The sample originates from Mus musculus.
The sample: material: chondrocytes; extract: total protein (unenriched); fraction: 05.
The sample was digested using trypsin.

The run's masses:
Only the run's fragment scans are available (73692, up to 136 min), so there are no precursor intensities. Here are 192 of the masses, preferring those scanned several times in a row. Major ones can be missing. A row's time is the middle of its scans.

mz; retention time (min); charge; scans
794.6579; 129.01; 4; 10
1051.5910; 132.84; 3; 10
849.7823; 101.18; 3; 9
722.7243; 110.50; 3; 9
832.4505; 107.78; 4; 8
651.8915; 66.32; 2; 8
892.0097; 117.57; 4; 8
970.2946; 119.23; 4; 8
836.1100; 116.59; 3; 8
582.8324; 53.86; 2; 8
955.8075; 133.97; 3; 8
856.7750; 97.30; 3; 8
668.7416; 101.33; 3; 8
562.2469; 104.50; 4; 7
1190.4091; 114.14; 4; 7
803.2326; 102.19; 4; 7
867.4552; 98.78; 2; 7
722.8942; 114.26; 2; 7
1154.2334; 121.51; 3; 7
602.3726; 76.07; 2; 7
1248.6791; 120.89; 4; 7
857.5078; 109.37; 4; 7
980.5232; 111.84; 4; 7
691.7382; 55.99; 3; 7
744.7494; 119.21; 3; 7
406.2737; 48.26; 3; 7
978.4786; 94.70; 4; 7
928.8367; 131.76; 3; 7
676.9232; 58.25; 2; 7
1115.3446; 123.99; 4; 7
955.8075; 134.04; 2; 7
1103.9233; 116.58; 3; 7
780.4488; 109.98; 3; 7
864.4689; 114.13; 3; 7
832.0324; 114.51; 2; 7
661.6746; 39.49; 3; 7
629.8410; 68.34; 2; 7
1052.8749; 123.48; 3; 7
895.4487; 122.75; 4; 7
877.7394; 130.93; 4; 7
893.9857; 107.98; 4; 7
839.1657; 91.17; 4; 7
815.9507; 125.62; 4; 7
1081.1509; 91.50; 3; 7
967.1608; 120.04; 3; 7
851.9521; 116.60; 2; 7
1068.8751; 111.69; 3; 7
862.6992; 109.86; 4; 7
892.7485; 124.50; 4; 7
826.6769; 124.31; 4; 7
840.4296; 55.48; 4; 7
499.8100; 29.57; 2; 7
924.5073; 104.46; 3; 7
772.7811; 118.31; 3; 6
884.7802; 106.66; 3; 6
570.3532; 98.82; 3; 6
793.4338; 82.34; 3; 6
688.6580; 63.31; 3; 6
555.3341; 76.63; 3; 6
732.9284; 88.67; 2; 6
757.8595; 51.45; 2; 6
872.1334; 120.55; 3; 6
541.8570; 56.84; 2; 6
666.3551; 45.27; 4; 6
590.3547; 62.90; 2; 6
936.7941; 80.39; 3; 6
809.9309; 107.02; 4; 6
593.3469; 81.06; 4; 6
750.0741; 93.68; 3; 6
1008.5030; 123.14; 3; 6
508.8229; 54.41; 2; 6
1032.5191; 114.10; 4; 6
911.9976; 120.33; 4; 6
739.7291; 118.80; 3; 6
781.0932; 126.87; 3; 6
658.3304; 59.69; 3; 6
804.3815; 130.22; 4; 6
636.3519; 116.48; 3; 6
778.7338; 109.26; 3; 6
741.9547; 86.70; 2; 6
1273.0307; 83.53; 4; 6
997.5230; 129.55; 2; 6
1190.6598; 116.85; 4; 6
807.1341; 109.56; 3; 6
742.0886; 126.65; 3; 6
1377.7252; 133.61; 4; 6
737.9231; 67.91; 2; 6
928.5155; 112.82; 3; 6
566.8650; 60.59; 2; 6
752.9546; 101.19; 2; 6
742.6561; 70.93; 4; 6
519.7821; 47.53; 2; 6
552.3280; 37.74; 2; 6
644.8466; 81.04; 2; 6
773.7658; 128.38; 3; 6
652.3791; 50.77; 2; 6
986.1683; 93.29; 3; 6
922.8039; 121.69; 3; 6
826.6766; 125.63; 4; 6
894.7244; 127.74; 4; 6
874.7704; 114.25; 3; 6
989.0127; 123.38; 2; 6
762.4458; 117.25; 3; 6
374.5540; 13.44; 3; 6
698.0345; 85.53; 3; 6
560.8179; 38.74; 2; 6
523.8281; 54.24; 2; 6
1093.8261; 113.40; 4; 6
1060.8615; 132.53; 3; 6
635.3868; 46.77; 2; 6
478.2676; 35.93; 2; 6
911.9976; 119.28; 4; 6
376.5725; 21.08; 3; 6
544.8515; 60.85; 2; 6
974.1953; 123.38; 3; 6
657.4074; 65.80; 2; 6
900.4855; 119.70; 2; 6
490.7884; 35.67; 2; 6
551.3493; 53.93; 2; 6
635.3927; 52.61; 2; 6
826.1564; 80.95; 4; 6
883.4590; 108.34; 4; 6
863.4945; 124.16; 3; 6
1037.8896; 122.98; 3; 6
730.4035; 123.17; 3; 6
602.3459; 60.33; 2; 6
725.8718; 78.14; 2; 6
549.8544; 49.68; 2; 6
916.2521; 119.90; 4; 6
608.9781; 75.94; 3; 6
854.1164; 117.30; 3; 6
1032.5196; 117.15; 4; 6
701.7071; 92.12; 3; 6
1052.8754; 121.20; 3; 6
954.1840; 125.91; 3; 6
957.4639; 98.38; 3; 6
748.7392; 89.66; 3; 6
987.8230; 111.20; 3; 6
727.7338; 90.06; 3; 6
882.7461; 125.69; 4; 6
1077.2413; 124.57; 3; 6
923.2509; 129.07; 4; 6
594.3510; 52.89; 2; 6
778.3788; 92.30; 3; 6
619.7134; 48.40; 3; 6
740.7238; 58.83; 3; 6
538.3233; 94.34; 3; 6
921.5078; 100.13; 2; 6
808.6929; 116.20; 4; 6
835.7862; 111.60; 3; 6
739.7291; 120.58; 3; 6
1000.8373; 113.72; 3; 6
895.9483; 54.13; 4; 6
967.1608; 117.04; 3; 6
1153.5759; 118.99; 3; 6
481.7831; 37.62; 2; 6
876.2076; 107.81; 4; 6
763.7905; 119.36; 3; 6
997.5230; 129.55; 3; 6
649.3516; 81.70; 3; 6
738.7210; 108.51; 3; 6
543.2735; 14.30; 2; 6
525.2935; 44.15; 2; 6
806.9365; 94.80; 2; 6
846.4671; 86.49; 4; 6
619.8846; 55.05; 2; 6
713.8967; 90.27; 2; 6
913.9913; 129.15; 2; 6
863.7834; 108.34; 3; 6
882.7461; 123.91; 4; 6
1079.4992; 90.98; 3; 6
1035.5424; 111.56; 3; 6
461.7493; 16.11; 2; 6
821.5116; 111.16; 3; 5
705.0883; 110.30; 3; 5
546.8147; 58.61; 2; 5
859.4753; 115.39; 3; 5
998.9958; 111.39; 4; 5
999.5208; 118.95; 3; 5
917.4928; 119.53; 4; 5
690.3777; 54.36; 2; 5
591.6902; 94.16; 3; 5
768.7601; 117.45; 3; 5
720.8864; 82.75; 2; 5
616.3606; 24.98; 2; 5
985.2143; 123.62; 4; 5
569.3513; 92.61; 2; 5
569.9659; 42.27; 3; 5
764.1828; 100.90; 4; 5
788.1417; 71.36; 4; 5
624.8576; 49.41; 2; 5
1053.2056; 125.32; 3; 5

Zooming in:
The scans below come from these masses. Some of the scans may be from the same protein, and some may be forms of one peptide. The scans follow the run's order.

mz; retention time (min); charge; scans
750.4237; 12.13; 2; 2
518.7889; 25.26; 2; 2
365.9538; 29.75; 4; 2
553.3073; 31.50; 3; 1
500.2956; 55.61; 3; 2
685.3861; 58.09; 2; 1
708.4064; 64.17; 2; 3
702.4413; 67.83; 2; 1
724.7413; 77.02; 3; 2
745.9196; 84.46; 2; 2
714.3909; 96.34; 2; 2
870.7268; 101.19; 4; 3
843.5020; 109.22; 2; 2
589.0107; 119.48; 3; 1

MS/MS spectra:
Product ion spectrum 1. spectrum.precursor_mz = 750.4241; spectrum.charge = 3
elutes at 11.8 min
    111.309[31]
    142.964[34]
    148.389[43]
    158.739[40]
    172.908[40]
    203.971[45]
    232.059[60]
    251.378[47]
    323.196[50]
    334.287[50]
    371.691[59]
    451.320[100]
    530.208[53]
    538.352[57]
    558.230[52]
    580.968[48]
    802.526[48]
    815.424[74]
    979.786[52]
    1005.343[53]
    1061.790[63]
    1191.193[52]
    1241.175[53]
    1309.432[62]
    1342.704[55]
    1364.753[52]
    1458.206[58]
Candidate peptides: unidentified

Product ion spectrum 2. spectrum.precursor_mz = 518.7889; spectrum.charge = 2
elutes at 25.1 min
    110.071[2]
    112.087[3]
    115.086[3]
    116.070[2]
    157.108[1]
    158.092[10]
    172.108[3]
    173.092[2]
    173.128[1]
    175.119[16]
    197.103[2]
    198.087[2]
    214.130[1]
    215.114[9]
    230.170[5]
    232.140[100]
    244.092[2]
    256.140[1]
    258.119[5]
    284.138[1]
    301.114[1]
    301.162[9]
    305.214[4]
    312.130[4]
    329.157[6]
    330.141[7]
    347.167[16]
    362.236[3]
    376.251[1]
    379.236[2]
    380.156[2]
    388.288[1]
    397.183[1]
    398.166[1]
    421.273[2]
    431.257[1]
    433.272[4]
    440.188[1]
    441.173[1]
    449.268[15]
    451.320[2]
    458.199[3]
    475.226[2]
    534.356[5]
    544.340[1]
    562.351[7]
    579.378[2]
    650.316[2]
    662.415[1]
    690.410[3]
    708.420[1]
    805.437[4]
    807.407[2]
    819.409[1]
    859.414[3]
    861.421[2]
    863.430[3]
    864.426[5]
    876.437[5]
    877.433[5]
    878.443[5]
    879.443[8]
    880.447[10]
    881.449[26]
Candidate peptides:
#1 (tmtpro)-GSIQN(deam)GR (low)
#2 (tmtpro)-GSLQN(deam)GR (low)
Matched peaks (top candidate): 112.087 is immonium R-17 | 157.108 is y1-18 | 158.092 is y1-17 | 175.119 is y1 | 214.130 is y2-18 | 215.114 is y2-17 | 232.140 is y2 | 244.092 is internal QN(deam) | 301.114 is internal QN(deam)G | 305.214 is tag ion | 329.157 is y3-18 | 330.141 is y3-17 | 347.167 is y3 | 362.236 is b1 | 421.273 is a2 | 431.257 is b2-18 | 449.268 is b2 | 458.199 is y4-17 | 475.226 is y4 | 534.356 is a3 | 544.340 is b3-18 | 562.351 is b3 | 662.415 is a4 | 690.410 is b4 | 805.437 is b5

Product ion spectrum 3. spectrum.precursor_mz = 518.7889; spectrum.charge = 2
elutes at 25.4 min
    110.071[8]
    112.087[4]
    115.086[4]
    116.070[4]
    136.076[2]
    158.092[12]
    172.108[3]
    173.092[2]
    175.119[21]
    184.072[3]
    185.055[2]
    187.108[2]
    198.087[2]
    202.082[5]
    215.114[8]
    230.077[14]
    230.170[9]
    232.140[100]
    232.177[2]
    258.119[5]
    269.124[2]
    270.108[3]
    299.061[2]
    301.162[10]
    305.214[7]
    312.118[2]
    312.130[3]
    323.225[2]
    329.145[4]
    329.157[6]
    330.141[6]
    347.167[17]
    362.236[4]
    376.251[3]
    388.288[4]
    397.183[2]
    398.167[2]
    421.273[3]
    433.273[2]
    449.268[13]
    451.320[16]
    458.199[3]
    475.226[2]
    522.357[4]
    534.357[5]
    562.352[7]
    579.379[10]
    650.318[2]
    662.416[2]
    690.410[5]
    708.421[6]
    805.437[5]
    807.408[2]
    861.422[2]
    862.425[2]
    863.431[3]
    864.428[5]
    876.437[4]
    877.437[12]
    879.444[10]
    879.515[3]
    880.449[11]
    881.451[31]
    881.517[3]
Candidate peptides:
#1 (tmtpro)-GSIQN(deam)GR (low)
#2 (tmtpro)-GSLQN(deam)GR (low)
Matched peaks (top candidate): 112.087 is immonium R-17 | 158.092 is y1-17 | 175.119 is y1 | 215.114 is y2-17 | 232.140 is y2 | 305.214 is tag ion | 329.157 is y3-18 | 330.141 is y3-17 | 347.167 is y3 | 362.236 is b1 | 421.273 is a2 | 449.268 is b2 | 458.199 is y4-17 | 475.226 is y4 | 534.357 is a3 | 562.352 is b3 | 662.416 is a4 | 690.410 is b4 | 805.437 is b5

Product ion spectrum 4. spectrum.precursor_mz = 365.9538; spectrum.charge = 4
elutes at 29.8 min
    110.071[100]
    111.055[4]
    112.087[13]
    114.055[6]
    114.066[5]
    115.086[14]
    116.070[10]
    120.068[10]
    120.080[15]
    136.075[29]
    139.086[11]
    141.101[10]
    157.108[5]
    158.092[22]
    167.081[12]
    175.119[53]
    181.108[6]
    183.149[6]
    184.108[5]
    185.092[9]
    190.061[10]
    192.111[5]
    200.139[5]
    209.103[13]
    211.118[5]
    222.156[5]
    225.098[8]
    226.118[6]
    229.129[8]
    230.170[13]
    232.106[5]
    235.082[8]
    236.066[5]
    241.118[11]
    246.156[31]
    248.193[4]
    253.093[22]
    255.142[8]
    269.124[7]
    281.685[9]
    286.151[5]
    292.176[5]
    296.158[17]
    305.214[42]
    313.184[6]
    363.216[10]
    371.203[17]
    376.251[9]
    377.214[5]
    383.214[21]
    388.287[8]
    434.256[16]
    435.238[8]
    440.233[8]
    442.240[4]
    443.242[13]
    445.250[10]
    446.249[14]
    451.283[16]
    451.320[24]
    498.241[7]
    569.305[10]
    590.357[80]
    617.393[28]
Candidate peptides:
#1 (tmtpro)-ERYPIDHAR (very high)
Matched peaks: 110.071 is immonium H | 112.087 is immonium R-17 | 136.075 is immonium Y | 157.108 is y1-18 | 158.092 is y1-17 | 175.119 is y1 | 181.108 is internal HA-28 | 192.111 is y3(2+) | 209.103 is internal HA | 225.098 is internal DH-28 | 229.129 is y2-17 | 246.156 is y2 | 253.093 is internal DH | 305.214 is tag ion | 377.214 is b3(2+) | 383.214 is y3 | 434.256 is b1 | 498.241 is y4 | 590.357 is b2

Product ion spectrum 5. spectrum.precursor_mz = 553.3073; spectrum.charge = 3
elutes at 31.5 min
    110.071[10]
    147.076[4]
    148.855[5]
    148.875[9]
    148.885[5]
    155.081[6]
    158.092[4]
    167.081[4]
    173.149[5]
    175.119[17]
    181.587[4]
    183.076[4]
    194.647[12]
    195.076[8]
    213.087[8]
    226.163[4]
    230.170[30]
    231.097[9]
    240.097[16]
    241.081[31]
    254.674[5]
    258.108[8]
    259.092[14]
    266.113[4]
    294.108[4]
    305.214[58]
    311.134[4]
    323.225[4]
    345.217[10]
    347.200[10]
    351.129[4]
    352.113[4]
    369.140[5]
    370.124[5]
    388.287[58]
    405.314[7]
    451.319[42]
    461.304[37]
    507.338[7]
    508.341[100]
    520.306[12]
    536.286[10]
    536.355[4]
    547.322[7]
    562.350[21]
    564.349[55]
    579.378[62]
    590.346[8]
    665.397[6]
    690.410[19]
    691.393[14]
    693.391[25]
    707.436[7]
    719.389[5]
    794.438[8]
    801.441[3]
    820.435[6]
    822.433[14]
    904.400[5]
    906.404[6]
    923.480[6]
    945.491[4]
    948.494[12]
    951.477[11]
Candidate peptides:
#1 MK(tmtpro)EEEQAGK(tmtpro) (very high)
Matched peaks: 226.163 is y1(2+) | 231.097 is internal EE-28 | 240.097 is internal EQ-18 | 241.081 is internal EE-18 | 254.674 is y2(2+) | 258.108 is internal EQ | 259.092 is internal EE | 305.214 is tag ion | 347.200 is b3(2+) | 451.319 is y1 | 508.341 is y2 | 536.355 is a2 | 547.322 is b2-17 | 562.350 is y3-17 | 564.349 is b2 | 579.378 is y3 | 665.397 is a3 | 690.410 is y4-17 | 691.393 is internal K(tmtpro)EE | 693.391 is b3 | 707.436 is y4 | 794.438 is a4 | 820.435 is internal K(tmtpro)EEE | 822.433 is b4 | 923.480 is a5 | 948.494 is y6-17 | 951.477 is b5

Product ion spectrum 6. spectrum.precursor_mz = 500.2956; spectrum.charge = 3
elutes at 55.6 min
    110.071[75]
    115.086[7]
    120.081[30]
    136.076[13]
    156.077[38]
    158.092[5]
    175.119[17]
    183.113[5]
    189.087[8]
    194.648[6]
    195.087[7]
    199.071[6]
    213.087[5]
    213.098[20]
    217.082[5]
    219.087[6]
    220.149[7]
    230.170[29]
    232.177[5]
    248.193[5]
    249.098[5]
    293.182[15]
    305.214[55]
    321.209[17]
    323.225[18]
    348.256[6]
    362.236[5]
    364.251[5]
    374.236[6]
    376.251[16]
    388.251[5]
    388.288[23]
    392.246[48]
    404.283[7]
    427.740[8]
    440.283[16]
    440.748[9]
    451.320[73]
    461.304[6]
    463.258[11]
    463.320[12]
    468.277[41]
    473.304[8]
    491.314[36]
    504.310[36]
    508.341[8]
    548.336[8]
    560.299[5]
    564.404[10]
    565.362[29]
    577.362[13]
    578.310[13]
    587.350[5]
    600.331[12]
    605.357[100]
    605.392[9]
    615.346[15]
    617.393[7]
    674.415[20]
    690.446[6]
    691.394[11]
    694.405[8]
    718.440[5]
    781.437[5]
Candidate peptides:
#1 (tmtpro)-SVNISENK(tmtpro) (very high)
Matched peaks: 305.214 is tag ion | 364.251 is a1 | 392.246 is b1 | 451.320 is y1 | 463.320 is a2 | 473.304 is b2-18 | 491.314 is b2 | 548.336 is y2-17 | 565.362 is y2 | 577.362 is a3 | 587.350 is b3-18 | 605.357 is b3 | 690.446 is a4 | 694.405 is y3 | 718.440 is b4 | 781.437 is y4

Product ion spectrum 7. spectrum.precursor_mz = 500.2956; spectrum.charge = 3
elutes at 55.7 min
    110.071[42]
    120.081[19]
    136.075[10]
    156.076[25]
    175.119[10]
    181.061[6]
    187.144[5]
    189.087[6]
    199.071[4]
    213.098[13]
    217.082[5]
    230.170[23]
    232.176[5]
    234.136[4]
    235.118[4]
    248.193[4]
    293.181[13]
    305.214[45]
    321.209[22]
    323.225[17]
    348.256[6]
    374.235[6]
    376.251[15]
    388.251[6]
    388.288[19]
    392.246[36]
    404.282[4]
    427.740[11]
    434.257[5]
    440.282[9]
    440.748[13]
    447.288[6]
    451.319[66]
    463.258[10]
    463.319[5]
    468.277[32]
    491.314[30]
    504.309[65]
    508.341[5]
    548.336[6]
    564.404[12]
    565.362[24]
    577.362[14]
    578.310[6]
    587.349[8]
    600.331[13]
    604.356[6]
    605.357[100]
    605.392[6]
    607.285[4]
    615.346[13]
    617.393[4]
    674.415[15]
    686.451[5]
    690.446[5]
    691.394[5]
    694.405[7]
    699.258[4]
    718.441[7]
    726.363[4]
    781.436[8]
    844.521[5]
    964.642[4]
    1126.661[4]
Same precursor as scan 6 and at about the same time. The peaks in common include that scan's b1, b2, b3, b4, y1, y2, y3 and y4.
Candidate peptides:
#1 (tmtpro)-SVNISENK(tmtpro) (very high)
Matched peaks: 305.214 is tag ion | 392.246 is b1 | 451.319 is y1 | 463.319 is a2 | 491.314 is b2 | 548.336 is y2-17 | 565.362 is y2 | 577.362 is a3 | 587.349 is b3-18 | 605.357 is b3 | 690.446 is a4 | 694.405 is y3 | 718.441 is b4 | 781.436 is y4

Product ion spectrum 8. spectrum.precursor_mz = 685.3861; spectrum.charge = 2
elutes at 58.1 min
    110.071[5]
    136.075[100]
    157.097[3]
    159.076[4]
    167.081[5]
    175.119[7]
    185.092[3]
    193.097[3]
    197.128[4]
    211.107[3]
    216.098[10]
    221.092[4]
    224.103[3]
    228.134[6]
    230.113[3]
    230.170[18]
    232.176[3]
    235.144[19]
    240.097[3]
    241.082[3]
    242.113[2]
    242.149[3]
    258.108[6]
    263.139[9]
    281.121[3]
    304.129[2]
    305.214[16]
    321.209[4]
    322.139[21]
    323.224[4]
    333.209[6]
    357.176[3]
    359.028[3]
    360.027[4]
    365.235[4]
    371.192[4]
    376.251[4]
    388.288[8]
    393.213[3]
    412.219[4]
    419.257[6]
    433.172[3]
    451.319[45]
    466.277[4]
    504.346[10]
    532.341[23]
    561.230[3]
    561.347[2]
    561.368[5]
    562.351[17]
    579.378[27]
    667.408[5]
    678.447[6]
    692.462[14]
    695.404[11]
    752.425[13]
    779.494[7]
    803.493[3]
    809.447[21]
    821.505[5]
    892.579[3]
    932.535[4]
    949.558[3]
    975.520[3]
Candidate peptides:
#1 TGYVQELQK(tmtpro) (very high)
Matched peaks: 136.075 is immonium Y | 159.076 is b2 | 193.097 is internal GY-28 | 221.092 is internal GY | 228.134 is internal VQ | 230.113 is internal QE-28 | 235.144 is internal YV-28 | 240.097 is internal QE-18 | 242.149 is internal LQ | 258.108 is internal QE | 263.139 is internal YV | 304.129 is b3-18 | 305.214 is tag ion | 322.139 is b3 | 357.176 is internal VQE | 371.192 is internal QEL | 451.319 is y1 | 466.277 is y5-18(2+) | 561.368 is y2-18 | 562.351 is y2-17 | 579.378 is y2 | 692.462 is y3 | 803.493 is y4-18 | 821.505 is y4 | 932.535 is y5-17 | 949.558 is y5

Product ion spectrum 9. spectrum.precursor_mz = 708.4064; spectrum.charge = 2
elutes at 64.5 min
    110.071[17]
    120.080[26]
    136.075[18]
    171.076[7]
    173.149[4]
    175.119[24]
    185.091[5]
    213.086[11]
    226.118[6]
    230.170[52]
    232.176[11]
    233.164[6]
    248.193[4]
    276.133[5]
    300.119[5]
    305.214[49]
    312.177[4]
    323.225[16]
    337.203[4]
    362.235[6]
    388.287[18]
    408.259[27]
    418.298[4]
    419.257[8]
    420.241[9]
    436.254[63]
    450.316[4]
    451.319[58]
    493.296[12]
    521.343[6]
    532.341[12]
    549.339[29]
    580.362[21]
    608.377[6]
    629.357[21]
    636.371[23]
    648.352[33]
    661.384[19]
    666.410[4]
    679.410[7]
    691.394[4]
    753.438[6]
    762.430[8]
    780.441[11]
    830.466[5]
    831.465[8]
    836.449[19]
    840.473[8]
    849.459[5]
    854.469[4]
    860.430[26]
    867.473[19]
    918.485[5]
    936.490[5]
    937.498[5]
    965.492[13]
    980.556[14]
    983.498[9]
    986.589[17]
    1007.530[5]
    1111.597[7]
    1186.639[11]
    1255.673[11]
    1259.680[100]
Candidate peptides:
#1 (tmtpro)-MLSAEEK(tmtpro) (high)
Matched peaks: 305.214 is tag ion | 408.259 is a1 | 436.254 is b1 | 451.319 is y1 | 521.343 is a2 | 549.339 is b2 | 580.362 is y2 | 608.377 is a3 | 636.371 is b3 | 691.394 is y3-18 | 762.430 is y4-18 | 780.441 is y4 | 836.449 is b5 | 849.459 is y5-18 | 867.473 is y5 | 937.498 is a6 | 965.492 is b6 | 980.556 is y6

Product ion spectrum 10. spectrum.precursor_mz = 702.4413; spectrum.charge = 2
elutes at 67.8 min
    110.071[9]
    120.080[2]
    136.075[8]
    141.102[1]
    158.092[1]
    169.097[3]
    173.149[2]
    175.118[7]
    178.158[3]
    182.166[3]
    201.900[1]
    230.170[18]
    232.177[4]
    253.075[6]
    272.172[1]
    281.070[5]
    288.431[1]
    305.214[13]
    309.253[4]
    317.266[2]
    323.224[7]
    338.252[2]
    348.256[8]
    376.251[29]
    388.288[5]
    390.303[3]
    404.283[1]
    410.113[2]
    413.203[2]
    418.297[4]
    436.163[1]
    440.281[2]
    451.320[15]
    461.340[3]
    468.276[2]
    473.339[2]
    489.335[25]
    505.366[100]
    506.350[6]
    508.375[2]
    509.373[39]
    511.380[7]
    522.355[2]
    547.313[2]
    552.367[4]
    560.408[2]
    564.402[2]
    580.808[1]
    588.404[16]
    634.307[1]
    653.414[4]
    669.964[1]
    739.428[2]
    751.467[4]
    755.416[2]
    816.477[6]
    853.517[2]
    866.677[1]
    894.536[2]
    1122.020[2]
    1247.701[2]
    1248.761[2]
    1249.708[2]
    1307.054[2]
Candidate peptides:
#1 (tmtpro)-AIVYTTK(tmtpro) (very high)
Matched peaks: 136.075 is immonium Y | 305.214 is tag ion | 348.256 is a1 | 376.251 is b1 | 451.320 is y1 | 461.340 is a2 | 489.335 is b2 | 552.367 is y2 | 560.408 is a3 | 588.404 is b3 | 653.414 is y3 | 751.467 is b4 | 816.477 is y4

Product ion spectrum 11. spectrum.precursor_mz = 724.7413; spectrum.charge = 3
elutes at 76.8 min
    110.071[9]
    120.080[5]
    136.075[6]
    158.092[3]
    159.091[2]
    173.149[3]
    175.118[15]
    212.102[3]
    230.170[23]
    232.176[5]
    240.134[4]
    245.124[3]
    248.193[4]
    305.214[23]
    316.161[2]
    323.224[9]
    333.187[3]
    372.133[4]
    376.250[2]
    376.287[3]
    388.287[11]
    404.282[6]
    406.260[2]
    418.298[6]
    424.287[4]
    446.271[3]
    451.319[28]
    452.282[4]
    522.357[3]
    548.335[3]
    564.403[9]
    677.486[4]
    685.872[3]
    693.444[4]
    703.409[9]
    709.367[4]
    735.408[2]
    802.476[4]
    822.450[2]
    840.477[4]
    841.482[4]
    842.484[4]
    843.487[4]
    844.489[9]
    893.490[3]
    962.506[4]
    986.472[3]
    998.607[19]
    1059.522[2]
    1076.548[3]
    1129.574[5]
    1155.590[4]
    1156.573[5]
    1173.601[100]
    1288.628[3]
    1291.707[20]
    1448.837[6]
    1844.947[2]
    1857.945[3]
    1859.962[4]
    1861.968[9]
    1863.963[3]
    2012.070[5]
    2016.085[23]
Candidate peptides:
#1 (tmtpro)-FK(tmtpro)DPNC(cam)VGTVLASR (very high)
Matched peaks: 120.080 is immonium F | 158.092 is y1-17 | 175.118 is y1 | 245.124 is y2-17 | 305.214 is tag ion | 316.161 is y3-17 | 333.187 is y3 | 372.133 is internal PNC(cam) | 424.287 is a1 | 446.271 is y4 | 452.282 is b1 | 685.872 is b6(2+) | 703.409 is y7 | 735.408 is b7(2+) | 802.476 is y8 | 962.506 is y9 | 1059.522 is y10-17 | 1076.548 is y10 | 1155.590 is y11-18 | 1156.573 is y11-17 | 1173.601 is y11 | 1288.628 is y12

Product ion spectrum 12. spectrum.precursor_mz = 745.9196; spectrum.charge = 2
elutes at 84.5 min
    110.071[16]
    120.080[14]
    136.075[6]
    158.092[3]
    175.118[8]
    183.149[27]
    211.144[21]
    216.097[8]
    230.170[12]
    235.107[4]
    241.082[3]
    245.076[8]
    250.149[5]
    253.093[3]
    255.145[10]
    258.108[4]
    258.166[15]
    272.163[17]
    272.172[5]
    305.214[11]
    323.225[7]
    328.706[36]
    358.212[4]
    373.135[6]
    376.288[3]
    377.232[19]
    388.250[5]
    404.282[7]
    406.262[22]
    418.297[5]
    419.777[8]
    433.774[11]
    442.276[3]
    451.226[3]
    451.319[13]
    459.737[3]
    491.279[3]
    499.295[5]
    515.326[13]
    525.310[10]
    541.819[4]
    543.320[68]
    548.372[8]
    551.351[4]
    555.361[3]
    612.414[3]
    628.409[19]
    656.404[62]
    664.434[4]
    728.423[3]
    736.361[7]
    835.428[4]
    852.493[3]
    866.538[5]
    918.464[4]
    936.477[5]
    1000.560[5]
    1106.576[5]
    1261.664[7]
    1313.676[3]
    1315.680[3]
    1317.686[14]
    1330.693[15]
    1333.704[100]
Candidate peptides:
#1 (tmtpro)-GEMNVTLGIPR (very high)
Matched peaks: 158.092 is y1-17 | 175.118 is y1 | 255.145 is y2-17 | 272.172 is y2 | 305.214 is tag ion | 328.706 is y6(2+) | 442.276 is y4 | 491.279 is b2 | 555.361 is y5 | 656.404 is y6 | 736.361 is b4 | 835.428 is b5 | 852.493 is y8-17 | 918.464 is b6-18 | 936.477 is b6 | 1000.560 is y9 | 1106.576 is b8

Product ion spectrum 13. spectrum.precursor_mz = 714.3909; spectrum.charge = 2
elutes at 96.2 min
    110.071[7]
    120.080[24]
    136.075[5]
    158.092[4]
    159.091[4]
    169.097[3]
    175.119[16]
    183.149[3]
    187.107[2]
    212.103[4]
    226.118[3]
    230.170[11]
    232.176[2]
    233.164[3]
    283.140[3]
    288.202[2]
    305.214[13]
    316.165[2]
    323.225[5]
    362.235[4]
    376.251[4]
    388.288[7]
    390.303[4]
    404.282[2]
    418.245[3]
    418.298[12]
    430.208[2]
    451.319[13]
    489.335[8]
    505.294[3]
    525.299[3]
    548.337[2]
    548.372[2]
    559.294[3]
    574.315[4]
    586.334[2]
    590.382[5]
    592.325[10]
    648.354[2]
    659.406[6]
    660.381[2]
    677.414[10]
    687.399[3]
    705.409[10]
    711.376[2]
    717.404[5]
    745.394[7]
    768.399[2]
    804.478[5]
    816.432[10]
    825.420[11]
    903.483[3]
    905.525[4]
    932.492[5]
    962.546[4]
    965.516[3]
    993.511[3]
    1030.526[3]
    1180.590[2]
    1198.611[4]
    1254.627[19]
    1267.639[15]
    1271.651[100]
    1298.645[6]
Candidate peptides:
#1 (tmtpro)-GYWGGPAFLR (very high)
Matched peaks: 120.080 is immonium F | 136.075 is immonium Y | 158.092 is y1-17 | 159.091 is immonium W | 175.119 is y1 | 212.103 is internal GGP | 226.118 is internal GPA | 283.140 is internal GGPA | 288.202 is y2 | 305.214 is tag ion | 316.165 is internal PAF | 362.235 is b1 | 418.245 is y3-17 | 525.299 is b2 | 586.334 is y5-17 | 660.381 is y6 | 711.376 is b3 | 717.404 is y7 | 768.399 is b4 | 825.420 is b5 | 903.483 is y8 | 965.516 is a7 | 993.511 is b7

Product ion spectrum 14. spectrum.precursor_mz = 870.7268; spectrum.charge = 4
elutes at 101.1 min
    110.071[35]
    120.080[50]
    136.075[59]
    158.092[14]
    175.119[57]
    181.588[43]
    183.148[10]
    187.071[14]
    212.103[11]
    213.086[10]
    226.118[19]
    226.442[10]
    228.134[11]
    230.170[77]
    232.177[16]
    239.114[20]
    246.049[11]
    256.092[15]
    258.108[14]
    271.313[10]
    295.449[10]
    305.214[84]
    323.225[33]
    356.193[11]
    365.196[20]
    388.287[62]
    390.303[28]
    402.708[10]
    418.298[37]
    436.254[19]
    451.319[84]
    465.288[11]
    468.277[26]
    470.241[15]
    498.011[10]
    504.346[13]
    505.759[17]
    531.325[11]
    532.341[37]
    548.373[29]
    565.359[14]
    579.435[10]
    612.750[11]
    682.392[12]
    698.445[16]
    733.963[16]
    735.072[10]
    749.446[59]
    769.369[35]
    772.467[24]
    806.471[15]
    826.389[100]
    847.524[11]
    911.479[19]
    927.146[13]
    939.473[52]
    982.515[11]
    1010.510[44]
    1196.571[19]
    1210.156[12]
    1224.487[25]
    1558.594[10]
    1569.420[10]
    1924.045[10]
Candidate peptides:
#1 (tmtpro)-YGEDGLAGESVEFQNLATLK(tmtpro)PSNK(tmtpro) (very high)
Matched peaks: 120.080 is immonium F | 136.075 is immonium Y | 258.108 is internal AGE | 305.214 is tag ion | 356.193 is internal QNL | 451.319 is y1 | 468.277 is b1 | 565.359 is y2 | 698.445 is y7(2+) | 733.963 is y8(2+) | 749.446 is y4 | 769.369 is b4 | 826.389 is b5 | 847.524 is y10(2+) | 911.479 is a6 | 939.473 is b6 | 982.515 is a7 | 1010.510 is b7 | 1196.571 is b9

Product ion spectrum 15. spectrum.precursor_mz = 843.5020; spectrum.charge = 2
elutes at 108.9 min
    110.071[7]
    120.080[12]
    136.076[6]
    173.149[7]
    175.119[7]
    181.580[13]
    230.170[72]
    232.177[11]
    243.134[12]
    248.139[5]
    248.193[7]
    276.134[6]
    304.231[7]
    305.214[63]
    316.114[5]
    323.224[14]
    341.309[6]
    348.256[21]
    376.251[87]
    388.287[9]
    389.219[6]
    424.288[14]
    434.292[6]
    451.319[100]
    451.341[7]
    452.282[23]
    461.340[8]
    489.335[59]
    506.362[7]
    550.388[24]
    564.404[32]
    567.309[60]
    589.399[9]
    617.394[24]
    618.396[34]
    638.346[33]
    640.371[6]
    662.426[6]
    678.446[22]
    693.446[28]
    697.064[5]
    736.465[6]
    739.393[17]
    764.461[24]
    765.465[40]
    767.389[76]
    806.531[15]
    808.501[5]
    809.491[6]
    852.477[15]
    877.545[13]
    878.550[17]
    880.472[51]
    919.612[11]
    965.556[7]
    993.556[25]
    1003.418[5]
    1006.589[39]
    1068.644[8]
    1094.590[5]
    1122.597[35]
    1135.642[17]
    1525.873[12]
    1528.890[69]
Candidate peptides:
#1 (tmtpro)-FDAELLEIK(tmtpro) (very high)
Matched peaks: 120.080 is immonium F | 305.214 is tag ion | 316.114 is internal DAE | 424.288 is a1 | 434.292 is y1-17 | 451.319 is y1 | 452.282 is b1 | 564.404 is y2 | 567.309 is b2 | 638.346 is b3 | 693.446 is y3 | 739.393 is a4 | 767.389 is b4 | 806.531 is y4 | 852.477 is a5 | 880.472 is b5 | 919.612 is y5 | 965.556 is a6 | 993.556 is b6 | 1122.597 is b7
Likely co-fragmented peptide: (tmtpro)-ALQFLEQVK(tmtpro) (2+, m/z 842.52): 489.335 is b2 | 550.388 is y2 | 617.394 is b3 | 678.446 is y3 | 764.461 is b4 | 877.545 is b5 | 1006.589 is b6

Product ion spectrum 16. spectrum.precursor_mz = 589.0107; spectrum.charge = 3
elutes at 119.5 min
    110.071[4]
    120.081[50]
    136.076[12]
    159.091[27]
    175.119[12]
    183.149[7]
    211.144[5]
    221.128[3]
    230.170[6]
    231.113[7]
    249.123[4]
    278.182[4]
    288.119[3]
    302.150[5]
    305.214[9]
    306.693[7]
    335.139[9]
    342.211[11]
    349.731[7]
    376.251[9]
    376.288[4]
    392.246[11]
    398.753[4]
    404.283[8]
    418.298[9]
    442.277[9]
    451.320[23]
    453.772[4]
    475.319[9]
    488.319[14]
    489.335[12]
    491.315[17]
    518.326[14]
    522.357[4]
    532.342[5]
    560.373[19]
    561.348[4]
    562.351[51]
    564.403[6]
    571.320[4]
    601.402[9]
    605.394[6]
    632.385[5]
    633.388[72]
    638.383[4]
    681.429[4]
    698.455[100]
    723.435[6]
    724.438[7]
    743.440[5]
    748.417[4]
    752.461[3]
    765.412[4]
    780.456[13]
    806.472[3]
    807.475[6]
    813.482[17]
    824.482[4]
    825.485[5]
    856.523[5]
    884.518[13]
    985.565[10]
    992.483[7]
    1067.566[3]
Candidate peptides:
#1 (tmtpro)-SVAAFTADPLSLLR (very high)
Matched peaks: 120.081 is immonium F | 175.119 is y1 | 183.149 is internal PL-28 | 211.144 is internal PL | 221.128 is internal FT-28 | 231.113 is internal FT-18 | 249.123 is internal FT | 288.119 is internal TAD | 305.214 is tag ion | 349.731 is y6(2+) | 392.246 is b1 | 488.319 is y4 | 491.315 is b2 | 562.351 is b3 | 601.402 is y5 | 605.394 is a4 | 633.388 is b4 | 681.429 is y6-17 | 698.455 is y6 | 752.461 is a5 | 780.456 is b5 | 813.482 is y7 | 884.518 is y8 | 985.565 is y9 | 1067.566 is b8

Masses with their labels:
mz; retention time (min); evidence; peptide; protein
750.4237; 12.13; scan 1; not assigned; -
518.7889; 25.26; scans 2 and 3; (tmtpro)-GSIQN(deam)GR (I or L uncertain); Polr1a (or a close relative)
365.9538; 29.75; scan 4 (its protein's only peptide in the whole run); (tmtpro)-ERYPIDHAR; Nemf (rests on one peptide)
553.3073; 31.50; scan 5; MK(tmtpro)EEEQAGK(tmtpro); Rwdd1
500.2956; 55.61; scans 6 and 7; (tmtpro)-SVNISENK(tmtpro); Trappc8
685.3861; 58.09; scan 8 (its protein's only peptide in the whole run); TGYVQELQK(tmtpro); Fstl1 (rests on one peptide)
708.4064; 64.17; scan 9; (tmtpro)-MLSAEEK(tmtpro); Hemoglobin fetal subunit beta (P02081) of Bos taurus (or a close relative), a contaminant
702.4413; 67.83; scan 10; (tmtpro)-AIVYTTK(tmtpro); Polr1a
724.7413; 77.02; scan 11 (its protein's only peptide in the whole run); (tmtpro)-FK(tmtpro)DPNC(cam)VGTVLASR; Dazap1 (rests on one peptide)
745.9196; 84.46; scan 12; (tmtpro)-GEMNVTLGIPR; Polr1a
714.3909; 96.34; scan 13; (tmtpro)-GYWGGPAFLR; Sqor
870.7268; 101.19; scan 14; (tmtpro)-YGEDGLAGESVEFQNLATLK(tmtpro)PSNK(tmtpro); Polr2a
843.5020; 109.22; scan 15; (tmtpro)-FDAELLEIK(tmtpro); Rwdd1
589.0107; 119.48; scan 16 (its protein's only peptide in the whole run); (tmtpro)-SVAAFTADPLSLLR; Arap1 (rests on one peptide)

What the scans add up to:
- Scans 2, 3, 10 and 12: 3 peptides of DNA-directed RNA polymerase I subunit RPA1 (Polr1a, O35134). These scans cover residues 1114-1120, 1244-1254 and 1548-1554 of its 1717 residues. 1 of the peptides could also come from a close relative.
- Scans 5 and 15: 2 peptides of RWD domain-containing protein 1 (Rwdd1, Q9CQK7). These scans cover residues 158-166 and 170-178 of its 243 residues.